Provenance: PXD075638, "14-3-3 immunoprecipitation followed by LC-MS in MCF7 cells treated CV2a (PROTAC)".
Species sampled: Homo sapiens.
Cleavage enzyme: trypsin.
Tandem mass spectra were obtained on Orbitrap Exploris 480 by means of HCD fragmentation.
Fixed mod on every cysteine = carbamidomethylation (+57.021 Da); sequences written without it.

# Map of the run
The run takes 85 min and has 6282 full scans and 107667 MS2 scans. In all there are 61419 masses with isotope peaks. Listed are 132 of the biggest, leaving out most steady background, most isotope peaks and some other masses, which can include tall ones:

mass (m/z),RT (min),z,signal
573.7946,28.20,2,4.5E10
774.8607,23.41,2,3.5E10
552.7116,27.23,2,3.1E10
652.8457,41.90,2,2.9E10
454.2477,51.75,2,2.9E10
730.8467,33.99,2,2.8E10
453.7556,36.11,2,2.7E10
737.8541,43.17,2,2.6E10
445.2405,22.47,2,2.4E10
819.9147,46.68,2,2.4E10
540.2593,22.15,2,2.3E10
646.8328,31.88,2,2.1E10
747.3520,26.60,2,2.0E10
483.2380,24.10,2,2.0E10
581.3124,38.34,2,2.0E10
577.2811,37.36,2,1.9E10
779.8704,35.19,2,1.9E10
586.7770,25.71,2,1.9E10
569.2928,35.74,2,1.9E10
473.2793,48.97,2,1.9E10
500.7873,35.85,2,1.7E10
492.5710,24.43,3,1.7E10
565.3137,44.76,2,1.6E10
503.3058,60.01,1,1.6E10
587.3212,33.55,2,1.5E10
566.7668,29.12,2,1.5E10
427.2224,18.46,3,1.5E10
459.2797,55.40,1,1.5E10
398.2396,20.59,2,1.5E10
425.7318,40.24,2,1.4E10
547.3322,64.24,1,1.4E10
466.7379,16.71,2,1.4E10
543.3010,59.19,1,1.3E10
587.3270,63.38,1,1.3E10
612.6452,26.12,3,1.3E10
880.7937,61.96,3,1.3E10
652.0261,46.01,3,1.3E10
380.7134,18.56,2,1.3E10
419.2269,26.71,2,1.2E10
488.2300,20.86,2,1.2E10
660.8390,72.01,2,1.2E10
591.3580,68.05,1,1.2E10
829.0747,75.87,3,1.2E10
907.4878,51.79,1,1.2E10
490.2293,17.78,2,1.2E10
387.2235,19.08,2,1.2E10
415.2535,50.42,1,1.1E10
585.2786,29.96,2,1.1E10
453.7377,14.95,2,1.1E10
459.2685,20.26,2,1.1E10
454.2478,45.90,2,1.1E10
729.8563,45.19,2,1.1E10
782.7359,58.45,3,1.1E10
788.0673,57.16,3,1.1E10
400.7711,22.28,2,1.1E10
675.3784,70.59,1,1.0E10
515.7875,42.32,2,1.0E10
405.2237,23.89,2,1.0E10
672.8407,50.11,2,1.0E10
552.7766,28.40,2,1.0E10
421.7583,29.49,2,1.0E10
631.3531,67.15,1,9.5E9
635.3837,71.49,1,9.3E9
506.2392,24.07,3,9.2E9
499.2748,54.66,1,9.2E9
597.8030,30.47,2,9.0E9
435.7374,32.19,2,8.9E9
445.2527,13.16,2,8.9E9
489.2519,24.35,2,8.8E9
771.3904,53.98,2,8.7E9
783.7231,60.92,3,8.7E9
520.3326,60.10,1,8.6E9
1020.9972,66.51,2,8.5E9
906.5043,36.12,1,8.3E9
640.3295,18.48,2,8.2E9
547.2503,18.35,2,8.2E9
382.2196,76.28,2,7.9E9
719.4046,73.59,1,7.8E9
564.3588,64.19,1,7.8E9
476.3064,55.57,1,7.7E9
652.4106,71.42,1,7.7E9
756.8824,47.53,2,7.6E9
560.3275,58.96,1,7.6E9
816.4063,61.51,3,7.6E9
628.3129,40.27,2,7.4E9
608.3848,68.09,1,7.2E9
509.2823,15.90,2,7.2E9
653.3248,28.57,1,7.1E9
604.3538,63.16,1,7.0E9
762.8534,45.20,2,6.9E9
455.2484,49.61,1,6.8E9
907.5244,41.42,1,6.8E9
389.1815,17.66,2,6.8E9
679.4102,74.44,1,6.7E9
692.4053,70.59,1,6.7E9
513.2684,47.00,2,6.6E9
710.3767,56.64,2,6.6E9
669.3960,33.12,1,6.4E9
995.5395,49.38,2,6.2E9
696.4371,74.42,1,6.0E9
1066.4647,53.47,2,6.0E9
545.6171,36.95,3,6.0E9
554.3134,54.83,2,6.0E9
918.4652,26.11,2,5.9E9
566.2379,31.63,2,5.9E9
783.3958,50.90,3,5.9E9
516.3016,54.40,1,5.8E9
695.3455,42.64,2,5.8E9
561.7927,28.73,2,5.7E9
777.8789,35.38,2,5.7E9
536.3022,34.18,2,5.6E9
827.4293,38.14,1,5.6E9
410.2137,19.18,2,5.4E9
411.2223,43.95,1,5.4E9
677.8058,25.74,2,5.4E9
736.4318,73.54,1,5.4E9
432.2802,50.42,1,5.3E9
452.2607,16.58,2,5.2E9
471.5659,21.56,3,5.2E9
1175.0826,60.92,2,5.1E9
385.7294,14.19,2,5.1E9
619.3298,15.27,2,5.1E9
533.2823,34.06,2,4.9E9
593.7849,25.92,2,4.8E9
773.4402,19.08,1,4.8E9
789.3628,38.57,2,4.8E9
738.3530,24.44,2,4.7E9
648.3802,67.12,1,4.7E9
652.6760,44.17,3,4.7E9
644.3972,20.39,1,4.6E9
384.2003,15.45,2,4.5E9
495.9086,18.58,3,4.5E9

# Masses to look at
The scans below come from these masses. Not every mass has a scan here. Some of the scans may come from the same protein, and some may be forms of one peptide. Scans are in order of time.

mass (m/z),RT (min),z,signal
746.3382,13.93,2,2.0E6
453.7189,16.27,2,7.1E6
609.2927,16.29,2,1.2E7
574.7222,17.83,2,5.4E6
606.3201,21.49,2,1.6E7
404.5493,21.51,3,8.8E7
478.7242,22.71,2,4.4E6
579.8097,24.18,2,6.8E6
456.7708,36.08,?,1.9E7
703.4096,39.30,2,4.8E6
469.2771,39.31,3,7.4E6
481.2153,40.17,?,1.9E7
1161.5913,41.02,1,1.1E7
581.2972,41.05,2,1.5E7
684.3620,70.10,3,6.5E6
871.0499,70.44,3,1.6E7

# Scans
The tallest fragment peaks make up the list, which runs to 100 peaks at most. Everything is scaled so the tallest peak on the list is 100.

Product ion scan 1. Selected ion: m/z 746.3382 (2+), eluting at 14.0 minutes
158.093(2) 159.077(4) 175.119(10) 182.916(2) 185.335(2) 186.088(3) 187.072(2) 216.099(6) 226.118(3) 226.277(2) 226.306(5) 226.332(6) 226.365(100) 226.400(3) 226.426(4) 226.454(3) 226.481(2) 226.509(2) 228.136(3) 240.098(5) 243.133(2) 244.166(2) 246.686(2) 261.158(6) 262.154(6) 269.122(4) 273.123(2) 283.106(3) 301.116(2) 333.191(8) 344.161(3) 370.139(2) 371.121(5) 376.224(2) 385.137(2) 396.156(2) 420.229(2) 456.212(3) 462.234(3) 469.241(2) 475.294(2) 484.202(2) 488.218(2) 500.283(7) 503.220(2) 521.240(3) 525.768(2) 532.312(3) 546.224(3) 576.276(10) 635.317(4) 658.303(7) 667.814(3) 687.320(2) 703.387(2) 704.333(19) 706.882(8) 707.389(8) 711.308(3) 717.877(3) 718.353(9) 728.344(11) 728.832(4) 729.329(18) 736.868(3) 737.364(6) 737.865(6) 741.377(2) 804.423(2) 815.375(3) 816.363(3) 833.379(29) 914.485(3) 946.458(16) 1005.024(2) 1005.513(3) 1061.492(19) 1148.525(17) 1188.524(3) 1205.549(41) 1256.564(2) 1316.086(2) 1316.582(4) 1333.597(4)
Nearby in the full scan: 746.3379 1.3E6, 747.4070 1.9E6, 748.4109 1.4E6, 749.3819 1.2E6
Plausible peptides:
- ASQGSDLEQNEASR | 0.99
Protein: Selenocysteine insertion sequence-binding protein 2 (SECISBP2, Q96T21)
Labelled peaks: 158.093 (y1-17), 159.077 (b2), 175.119 (y1), 186.088 (QG internal), 216.099 (SQ internal), 262.154 (y2), 269.122 (b3-18), 273.123 (SQG internal), 333.191 (y3), 344.161 (b4), 462.234 (y4), 546.224 (b6), 576.276 (y5), 658.303 (y12-18^2), 704.333 (y6), 815.375 (y7-18), 816.363 (y7-17), 833.379 (y7), 946.458 (y8), 1061.492 (y9), 1148.525 (y10), 1188.524 (y11-17), 1205.549 (y11), 1316.582 (y12-17), 1333.597 (y12)

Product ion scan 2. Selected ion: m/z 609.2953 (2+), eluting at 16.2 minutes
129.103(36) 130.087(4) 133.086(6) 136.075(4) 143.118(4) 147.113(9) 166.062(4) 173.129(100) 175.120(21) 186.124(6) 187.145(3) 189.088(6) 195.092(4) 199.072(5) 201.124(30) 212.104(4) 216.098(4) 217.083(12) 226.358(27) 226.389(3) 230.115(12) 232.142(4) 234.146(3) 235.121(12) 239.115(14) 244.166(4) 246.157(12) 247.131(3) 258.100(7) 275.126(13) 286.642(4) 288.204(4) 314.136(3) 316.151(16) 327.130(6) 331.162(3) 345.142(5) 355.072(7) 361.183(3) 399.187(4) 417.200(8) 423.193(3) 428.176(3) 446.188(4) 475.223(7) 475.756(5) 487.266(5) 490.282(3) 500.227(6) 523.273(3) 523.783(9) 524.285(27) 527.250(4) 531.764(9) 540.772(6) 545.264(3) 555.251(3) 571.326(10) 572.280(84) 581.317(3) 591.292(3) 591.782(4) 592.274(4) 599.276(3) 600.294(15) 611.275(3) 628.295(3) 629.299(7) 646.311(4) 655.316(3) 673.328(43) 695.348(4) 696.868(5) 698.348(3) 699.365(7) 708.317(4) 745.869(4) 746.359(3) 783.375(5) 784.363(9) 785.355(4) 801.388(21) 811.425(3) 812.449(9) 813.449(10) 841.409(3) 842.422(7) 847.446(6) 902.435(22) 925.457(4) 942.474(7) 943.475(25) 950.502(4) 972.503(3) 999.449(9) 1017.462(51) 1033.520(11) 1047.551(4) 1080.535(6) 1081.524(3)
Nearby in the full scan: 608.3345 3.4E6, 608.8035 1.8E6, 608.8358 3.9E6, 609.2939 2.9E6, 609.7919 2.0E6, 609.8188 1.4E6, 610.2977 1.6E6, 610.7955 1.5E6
Plausible peptides:
- SIDTQTPGGADR | 0.90
Protein: Protein FAM117B (FAM117B, Q6P1L5)
Labelled peaks: 173.129 (a2), 175.120 (y1), 189.088 (DT-28 internal), 199.072 (DT-18 internal), 201.124 (b2), 212.104 (PGG internal), 217.083 (DT internal), 230.115 (TQ internal), 286.642 (y6^2), 316.151 (b3), 327.130 (DTQ-18 internal), 331.162 (TQT internal), 345.142 (DTQ internal), 361.183 (y3), 399.187 (b4-18), 417.200 (b4), 446.188 (DTQT internal), 475.223 (y5), 500.227 (y10-18^2), 527.250 (b5-18), 545.264 (b5), 555.251 (y6-17), 572.280 (y6), 600.294 (precursor-18^2), 628.295 (b6-18), 646.311 (b6), 655.316 (y7-18), 673.328 (y7), 783.375 (y8-18), 784.363 (y8-17), 801.388 (y8), 902.435 (y9), 999.449 (y10-18), 1017.462 (y10)

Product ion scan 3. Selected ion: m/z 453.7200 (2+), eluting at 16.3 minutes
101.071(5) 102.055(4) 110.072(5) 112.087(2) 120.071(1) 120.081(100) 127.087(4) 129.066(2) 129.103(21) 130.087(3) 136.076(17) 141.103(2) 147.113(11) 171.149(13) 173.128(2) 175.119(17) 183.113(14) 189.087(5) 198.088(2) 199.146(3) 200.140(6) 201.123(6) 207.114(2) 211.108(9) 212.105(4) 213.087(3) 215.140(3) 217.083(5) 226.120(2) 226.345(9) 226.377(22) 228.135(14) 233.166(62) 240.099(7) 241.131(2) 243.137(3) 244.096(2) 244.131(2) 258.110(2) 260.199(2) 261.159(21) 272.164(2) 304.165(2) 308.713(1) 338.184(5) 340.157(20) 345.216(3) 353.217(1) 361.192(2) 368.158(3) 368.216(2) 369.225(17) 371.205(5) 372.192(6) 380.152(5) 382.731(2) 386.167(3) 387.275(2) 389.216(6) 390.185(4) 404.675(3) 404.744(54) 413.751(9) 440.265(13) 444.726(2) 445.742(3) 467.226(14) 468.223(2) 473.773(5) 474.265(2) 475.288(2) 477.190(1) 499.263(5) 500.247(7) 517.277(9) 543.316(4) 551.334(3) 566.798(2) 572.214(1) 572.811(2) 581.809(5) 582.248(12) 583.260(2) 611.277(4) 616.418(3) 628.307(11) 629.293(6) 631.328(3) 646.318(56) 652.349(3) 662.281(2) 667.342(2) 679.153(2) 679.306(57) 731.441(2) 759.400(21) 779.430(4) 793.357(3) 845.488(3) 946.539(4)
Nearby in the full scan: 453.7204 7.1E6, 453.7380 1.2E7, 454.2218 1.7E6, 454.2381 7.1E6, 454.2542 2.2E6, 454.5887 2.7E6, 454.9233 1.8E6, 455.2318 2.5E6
Plausible peptides:
- LNPDYER | 0.99
Protein: Disks large homolog 5 (DLG5, Q8TDM6)
Labelled peaks: 102.055 (imm(E)), 112.087 (imm(R-17)), 136.076 (imm(Y)), 175.119 (y1), 200.140 (a2), 211.108 (b2-17), 228.135 (b2), 304.165 (y2), 340.157 (y5^2), 467.226 (y3), 582.248 (y4), 662.281 (y5-17), 679.306 (y5), 793.357 (y6)
Another precursor seems to contribute: VVSETNDTKVLR (3+, m/z 454.25): 199.146 (b2), 387.275 (y3), 616.418 (y5), 731.441 (y6), 845.488 (y7), 946.539 (y8)

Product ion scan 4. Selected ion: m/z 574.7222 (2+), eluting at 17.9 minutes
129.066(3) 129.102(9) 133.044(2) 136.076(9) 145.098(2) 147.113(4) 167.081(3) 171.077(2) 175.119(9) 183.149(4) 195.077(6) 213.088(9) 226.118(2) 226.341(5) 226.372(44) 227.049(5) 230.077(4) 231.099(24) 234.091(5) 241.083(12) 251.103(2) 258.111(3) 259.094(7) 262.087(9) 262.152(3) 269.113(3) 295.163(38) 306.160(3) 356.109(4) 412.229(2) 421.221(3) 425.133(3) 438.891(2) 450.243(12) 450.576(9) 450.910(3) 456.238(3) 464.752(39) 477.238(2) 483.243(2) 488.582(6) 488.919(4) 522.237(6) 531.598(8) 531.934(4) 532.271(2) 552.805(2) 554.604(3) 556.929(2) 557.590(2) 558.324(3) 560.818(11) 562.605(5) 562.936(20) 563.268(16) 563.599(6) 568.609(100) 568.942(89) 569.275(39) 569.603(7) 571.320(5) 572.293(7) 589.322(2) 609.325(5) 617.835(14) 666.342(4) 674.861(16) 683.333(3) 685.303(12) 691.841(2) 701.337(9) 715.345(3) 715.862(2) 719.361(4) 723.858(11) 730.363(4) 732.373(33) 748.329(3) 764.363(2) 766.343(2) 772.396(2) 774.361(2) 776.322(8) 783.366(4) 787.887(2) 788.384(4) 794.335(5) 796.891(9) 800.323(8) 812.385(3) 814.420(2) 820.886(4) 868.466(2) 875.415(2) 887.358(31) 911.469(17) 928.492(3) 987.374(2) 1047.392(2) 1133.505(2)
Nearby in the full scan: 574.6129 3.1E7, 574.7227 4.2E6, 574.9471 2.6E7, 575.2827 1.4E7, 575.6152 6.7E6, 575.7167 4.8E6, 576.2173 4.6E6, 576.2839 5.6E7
Plausible peptides:
- TCSDYSEMR | 0.90
Protein: Disks large homolog 5 (DLG5, Q8TDM6)
Labelled peaks: 133.044 (imm(C(cam))), 136.076 (imm(Y)), 175.119 (y1), 234.091 (a2), 262.087 (b2), 306.160 (y2), 522.237 (y4), 685.303 (y5), 800.323 (y6), 887.358 (y7), 1047.392 (y8)

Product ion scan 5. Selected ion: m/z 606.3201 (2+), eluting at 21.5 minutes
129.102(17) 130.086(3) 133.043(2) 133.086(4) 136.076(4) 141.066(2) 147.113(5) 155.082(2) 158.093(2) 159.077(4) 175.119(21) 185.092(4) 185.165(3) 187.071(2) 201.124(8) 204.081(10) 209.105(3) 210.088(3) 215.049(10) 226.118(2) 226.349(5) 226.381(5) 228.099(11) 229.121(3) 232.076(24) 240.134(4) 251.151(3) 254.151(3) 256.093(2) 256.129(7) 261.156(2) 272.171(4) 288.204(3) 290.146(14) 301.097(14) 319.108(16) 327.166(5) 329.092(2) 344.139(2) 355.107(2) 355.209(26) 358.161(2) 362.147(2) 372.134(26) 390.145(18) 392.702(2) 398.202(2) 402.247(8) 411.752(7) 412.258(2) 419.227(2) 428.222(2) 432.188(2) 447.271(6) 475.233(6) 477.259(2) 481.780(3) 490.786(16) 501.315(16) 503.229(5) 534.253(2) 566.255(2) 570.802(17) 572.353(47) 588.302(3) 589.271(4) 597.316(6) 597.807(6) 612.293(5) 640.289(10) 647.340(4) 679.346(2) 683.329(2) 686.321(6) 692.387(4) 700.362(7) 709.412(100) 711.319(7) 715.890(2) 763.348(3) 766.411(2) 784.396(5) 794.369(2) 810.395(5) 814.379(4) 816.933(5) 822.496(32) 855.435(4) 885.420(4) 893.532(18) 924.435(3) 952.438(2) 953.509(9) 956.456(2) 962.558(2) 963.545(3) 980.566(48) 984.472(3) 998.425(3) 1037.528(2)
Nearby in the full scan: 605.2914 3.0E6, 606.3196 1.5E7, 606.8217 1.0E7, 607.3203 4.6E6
Plausible peptides:
- ACSAIHAVNLR | 0.99
Protein: Protein flightless-1 homolog (FLII, Q13045)
Labelled peaks: 133.043 (imm(C(cam))), 141.066 (SA-18 internal), 158.093 (y1-17), 159.077 (SA internal), 175.119 (y1), 204.081 (a2), 209.105 (HA internal), 232.076 (b2), 251.151 (IH internal), 288.204 (y2), 301.097 (b3-18), 319.108 (b3), 355.209 (y6^2), 362.147 (a4), 372.134 (b4-18), 390.145 (b4), 402.247 (y3), 411.752 (y7^2), 447.271 (y8^2), 475.233 (a5), 481.780 (y9-18^2), 490.786 (y9^2), 501.315 (y4), 503.229 (b5), 570.802 (y10^2), 572.353 (y5), 597.316 (precursor-18^2), 597.807 (precursor-17^2), 612.293 (a6), 640.289 (b6), 683.329 (a7), 692.387 (y6-17), 709.412 (y6), 711.319 (b7), 810.395 (b8), 822.496 (y7), 893.532 (y8), 924.435 (b9), 962.558 (y9-18), 963.545 (y9-17), 980.566 (y9), 1037.528 (b10)
Another precursor seems to contribute: DLEAHIDSANK (2+, m/z 606.80): 147.113 (y1), 229.121 (b2), 261.156 (y2), 358.161 (b3), 419.227 (y4), 534.253 (y5), 566.255 (b5), 647.340 (y6), 679.346 (b6), 784.396 (y7), 794.369 (b7), 855.435 (y8), 952.438 (b9), 984.472 (y9)

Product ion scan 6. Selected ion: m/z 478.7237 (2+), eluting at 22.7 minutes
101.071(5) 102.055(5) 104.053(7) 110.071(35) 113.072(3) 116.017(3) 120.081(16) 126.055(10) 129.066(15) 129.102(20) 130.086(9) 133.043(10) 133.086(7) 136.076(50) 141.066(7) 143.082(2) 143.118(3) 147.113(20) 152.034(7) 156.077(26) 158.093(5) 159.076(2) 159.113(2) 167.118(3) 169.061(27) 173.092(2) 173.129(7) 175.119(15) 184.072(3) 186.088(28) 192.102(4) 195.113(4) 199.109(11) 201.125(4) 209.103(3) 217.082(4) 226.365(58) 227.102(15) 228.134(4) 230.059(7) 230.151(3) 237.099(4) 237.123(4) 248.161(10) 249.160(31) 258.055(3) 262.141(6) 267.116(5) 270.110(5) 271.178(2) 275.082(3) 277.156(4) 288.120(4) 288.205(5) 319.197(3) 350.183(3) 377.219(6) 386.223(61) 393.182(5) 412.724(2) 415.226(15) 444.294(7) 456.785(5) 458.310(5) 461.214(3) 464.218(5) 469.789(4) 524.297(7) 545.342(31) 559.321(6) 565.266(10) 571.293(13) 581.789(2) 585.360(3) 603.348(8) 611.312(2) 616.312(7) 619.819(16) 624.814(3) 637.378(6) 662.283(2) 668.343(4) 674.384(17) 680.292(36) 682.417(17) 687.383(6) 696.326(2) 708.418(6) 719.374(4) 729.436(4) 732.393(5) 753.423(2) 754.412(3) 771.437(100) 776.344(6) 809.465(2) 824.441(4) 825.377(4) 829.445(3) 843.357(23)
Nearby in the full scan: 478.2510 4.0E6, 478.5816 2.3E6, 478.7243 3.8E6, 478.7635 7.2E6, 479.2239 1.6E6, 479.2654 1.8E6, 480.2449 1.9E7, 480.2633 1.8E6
Plausible peptides:
- LYDTAMDK | 0.99
Protein: Disks large homolog 5 (DLG5, Q8TDM6)
Labelled peaks: 104.053 (imm(M)), 129.102 (y1-18), 130.086 (y1-17), 136.076 (imm(Y)), 147.113 (y1), 249.160 (a2), 262.141 (y2), 270.110 (DTA-18 internal), 277.156 (b2), 288.120 (DTA internal), 393.182 (y3), 464.218 (y4), 565.266 (y5), 662.283 (y6-18), 680.292 (y6), 843.357 (y7)

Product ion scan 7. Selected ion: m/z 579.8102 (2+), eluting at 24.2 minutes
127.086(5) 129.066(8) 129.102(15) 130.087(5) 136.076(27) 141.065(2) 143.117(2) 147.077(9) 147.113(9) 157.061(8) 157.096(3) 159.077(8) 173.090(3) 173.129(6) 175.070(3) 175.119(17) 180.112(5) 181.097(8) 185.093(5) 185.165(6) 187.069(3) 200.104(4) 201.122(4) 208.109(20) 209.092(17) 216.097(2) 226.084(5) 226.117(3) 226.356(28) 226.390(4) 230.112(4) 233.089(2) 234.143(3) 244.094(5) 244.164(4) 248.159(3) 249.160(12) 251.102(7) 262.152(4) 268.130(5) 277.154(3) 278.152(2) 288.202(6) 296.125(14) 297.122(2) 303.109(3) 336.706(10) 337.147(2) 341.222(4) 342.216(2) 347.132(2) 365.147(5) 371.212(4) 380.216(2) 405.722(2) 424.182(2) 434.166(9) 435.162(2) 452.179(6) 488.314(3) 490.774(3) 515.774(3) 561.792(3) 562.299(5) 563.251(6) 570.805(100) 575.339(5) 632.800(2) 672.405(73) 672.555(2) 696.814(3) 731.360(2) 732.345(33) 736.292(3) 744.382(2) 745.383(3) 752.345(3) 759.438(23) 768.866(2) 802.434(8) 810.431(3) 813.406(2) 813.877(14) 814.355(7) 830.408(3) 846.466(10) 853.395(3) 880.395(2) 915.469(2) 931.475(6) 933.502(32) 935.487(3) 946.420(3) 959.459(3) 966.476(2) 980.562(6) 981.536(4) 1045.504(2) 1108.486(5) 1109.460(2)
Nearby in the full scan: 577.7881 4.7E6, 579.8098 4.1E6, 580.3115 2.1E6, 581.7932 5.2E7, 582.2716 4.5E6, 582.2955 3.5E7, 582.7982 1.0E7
Plausible peptides:
- QPSSSPSSIIR | 0.99
Protein: Protein FAM117B (FAM117B, Q6P1L5)
Labelled peaks: 147.077 (SS-28 internal), 157.061 (SS-18 internal), 157.096 (PS-28 internal), 173.129 (SI-28 internal), 175.070 (SS internal), 175.119 (y1), 185.093 (PS internal), 201.122 (SI internal), 208.109 (b2-18), 209.092 (b2-17), 226.117 (b2), 288.202 (y2), 296.125 (b3-17), 336.706 (y6^2), 371.212 (y7-18^2), 380.216 (y7^2), 488.314 (y4), 515.774 (y10^2), 570.805 (precursor-18^2), 672.405 (y6), 759.438 (y7), 846.466 (y8), 853.395 (b9-18), 933.502 (y9), 966.476 (b10-18)

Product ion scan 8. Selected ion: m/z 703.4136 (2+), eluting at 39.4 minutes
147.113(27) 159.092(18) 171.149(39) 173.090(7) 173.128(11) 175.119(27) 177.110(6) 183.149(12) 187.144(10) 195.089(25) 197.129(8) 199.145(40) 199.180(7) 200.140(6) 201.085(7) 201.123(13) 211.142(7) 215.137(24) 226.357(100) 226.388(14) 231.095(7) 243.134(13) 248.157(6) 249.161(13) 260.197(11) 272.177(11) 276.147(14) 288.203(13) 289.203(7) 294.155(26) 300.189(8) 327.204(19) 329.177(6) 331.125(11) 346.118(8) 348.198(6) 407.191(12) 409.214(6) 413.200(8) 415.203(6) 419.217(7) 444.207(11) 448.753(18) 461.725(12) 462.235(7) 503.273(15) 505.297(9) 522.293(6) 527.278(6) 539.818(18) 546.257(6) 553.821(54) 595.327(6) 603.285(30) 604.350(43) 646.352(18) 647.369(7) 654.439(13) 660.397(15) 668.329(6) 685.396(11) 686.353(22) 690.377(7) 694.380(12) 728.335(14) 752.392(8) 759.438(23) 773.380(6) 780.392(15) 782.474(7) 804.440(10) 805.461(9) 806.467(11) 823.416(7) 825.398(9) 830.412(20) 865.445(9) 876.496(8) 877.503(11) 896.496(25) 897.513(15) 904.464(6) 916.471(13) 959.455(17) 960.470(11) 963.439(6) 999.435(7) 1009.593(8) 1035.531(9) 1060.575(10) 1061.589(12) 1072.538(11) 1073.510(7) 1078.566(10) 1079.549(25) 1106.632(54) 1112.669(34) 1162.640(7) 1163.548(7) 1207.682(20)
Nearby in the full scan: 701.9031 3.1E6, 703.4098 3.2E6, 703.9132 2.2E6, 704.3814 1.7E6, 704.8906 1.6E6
Plausible peptides:
- VVTPLHINLSGQK | 0.99
Protein: Disks large homolog 5 (DLG5, Q8TDM6)
Labelled peaks: 147.113 (y1), 171.149 (a2), 199.145 (b2), 300.189 (b3), 448.753 (y8^2), 505.297 (y9^2), 553.821 (y10^2), 604.350 (y11^2), 646.352 (y6), 759.438 (y7), 896.496 (y8), 1106.632 (y10), 1207.682 (y11)

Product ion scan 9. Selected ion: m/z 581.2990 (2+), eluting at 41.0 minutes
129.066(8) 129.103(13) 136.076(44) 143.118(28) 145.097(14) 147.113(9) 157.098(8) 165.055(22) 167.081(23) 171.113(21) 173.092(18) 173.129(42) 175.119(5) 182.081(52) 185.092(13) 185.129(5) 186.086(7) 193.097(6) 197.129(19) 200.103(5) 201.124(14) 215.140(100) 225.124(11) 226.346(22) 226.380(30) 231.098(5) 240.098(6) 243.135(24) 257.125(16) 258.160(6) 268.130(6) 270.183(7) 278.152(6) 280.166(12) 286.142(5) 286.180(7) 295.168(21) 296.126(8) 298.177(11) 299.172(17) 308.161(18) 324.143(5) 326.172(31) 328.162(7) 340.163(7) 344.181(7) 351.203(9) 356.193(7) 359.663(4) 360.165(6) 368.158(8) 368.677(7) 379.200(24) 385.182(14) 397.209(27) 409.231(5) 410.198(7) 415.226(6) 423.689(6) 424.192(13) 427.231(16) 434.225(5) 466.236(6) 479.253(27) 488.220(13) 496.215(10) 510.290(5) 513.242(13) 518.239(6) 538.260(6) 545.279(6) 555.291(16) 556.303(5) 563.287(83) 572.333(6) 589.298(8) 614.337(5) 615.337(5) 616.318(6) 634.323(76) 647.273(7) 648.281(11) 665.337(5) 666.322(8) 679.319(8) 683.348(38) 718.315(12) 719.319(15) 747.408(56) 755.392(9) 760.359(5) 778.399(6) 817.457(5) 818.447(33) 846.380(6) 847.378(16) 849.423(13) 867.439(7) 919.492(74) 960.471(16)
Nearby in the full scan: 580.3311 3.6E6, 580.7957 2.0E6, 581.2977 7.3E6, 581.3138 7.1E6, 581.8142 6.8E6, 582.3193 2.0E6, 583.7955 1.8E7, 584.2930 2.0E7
Plausible peptides:
- AVQGAQQPSLY | 0.99
Protein: Protein flightless-1 homolog (FLII, Q13045)
Labelled peaks: 136.076 (imm(Y)), 143.118 (a2), 171.113 (b2), 182.081 (y1), 257.125 (QGA internal), 280.166 (PSL-18 internal), 295.168 (y2), 298.177 (PSL internal), 299.172 (b3), 328.162 (AQQ internal), 356.193 (b4), 385.182 (QGAQ internal), 410.198 (b5-17), 427.231 (b5), 479.253 (y4), 538.260 (b6-17), 555.291 (b6), 589.298 (y5-18), 665.337 (b7-18), 666.322 (b7-17), 683.348 (b7), 849.423 (b9-18), 867.439 (b9)

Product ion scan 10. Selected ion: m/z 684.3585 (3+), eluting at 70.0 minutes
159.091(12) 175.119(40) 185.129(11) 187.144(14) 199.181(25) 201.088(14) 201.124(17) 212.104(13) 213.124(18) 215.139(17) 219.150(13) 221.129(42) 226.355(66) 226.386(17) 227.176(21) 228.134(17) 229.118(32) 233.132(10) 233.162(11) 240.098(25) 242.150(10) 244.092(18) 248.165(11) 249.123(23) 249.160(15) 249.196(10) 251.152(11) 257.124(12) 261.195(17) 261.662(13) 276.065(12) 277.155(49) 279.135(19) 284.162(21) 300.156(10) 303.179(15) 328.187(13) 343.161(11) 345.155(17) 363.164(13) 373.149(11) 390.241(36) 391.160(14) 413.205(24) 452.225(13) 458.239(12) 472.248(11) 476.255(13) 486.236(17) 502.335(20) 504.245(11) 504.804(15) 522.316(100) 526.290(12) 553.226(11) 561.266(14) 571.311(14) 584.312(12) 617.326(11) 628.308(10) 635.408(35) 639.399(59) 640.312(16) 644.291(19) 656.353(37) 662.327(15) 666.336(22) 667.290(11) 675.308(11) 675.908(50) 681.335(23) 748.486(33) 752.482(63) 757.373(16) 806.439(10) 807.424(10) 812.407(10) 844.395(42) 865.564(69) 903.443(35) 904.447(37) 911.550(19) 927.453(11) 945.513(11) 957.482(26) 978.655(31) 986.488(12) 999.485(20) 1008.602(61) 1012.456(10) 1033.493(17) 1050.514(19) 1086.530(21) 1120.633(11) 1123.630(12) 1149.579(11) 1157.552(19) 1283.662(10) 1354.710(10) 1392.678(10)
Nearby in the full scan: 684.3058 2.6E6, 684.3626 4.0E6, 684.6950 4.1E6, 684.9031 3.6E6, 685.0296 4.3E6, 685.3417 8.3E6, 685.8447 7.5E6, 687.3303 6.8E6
Plausible peptides:
- IDVQQLACDPYLLPHIR | 0.90
Protein: Serine/threonine-protein kinase tousled-like 2 (TLK2, Q86UE8)
Labelled peaks: 175.119 (y1), 201.124 (a2), 229.118 (b2), 261.662 (y4^2), 328.187 (b3), 343.161 (DVQ internal), 390.241 (YLL internal), 504.804 (y8^2), 522.316 (y4), 584.312 (b5), 748.486 (y6), 911.550 (y7), 1008.602 (y8), 1123.630 (y9), 1283.662 (y10), 1354.710 (y11)
Another precursor seems to contribute: EGGFLLLHTLLR (2+, m/z 684.90): 244.092 (b3), 391.160 (b4), 502.335 (y4), 504.245 (b5), 639.399 (y5), 752.482 (y6), 865.564 (y7), 978.655 (y8)

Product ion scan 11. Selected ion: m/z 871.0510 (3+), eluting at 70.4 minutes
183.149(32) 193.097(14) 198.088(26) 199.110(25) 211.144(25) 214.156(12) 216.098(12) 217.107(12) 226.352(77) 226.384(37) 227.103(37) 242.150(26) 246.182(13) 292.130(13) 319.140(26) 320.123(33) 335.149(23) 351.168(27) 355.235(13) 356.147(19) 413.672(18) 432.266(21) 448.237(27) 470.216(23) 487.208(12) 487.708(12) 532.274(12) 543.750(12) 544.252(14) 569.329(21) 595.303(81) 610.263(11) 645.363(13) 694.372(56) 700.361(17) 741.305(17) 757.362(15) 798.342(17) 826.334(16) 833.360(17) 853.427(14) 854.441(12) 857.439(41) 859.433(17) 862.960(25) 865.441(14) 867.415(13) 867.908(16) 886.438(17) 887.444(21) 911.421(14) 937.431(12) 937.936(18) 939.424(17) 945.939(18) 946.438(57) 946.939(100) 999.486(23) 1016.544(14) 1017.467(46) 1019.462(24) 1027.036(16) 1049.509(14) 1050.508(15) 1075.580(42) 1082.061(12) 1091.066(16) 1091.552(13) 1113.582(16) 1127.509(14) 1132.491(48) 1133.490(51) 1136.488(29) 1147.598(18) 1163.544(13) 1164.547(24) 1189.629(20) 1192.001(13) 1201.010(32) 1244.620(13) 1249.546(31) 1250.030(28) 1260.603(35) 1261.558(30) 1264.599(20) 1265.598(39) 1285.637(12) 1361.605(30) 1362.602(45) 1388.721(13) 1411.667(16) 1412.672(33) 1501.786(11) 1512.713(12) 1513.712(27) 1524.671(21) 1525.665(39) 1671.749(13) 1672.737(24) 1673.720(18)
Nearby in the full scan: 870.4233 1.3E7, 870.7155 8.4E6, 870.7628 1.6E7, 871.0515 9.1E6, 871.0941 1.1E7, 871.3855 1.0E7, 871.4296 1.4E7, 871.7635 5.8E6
Plausible peptides:
- LPEEEFGHFYTQ(+0.98)DCYVFLCR | 0.80
- LPEEEFGHFYTQDCYVFLCR at M+1 | 0.15
A deamidated peptide is hard to tell from a heavier isotope of the unmodified one.
Protein: Protein flightless-1 homolog (FLII, Q13045)
Labelled peaks for the leading candidate: 183.149 (a2), 211.144 (b2), 335.149 (y2), 356.147 (PEE internal), 448.237 (y3), 470.216 (b8^2), 543.750 (b9^2), 544.252 (b9^2 isotope), 595.303 (y4), 694.372 (y5), 833.360 (y19^3), 857.439 (y6), 939.424 (b8), 1017.467 (y7), 1132.491 (y8), 1133.490 (y8 isotope), 1136.488 (y17^2), 1192.001 (y18-18^2), 1201.010 (y18^2), 1249.546 (b10), 1261.558 (y9), 1362.602 (y10), 1525.665 (y11), 1672.737 (y12)

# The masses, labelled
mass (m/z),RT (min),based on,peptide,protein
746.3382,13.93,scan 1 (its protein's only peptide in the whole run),ASQGSDLEQNEASR,SECISBP2 (rests on one peptide)
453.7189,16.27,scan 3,LNPDYER,DLG5
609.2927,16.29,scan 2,SIDTQTPGGADR,FAM117B
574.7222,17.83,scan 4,TCSDYSEMR,DLG5
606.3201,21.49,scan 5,ACSAIHAVNLR,FLII
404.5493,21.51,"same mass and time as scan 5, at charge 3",ACSAIHAVNLR,FLII
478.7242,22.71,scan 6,LYDTAMDK,DLG5
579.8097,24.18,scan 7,QPSSSPSSIIR,FAM117B
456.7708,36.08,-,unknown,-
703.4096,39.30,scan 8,VVTPLHINLSGQK,DLG5
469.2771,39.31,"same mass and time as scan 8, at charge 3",VVTPLHINLSGQK,DLG5
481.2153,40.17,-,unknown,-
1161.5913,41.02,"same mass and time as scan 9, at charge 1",AVQGAQQPSLY,FLII
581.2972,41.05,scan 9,AVQGAQQPSLY,FLII
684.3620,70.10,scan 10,IDVQQLACDPYLLPHIR,TLK2
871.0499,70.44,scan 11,LPEEEFGHFYTQ(+0.98)DCYVFLCR (uncertain),FLII

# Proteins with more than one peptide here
- Scans 2 and 7: 2 peptides of Protein FAM117B (FAM117B, Q6P1L5). These scans cover residues 206-216 and 391-402 of its 589 residues.
- Scans 3, 4, 6 and 8: 4 peptides of Disks large homolog 5 (DLG5, Q8TDM6). These scans cover residues 184-190, 302-309, 716-728 and 1239-1247 of its 1919 residues.
- Scans 5, 9 and 11: 3 peptides of Protein flightless-1 homolog (FLII, Q13045). These scans cover residues 559-569, 920-939 and 1047-1057 of its 1269 residues.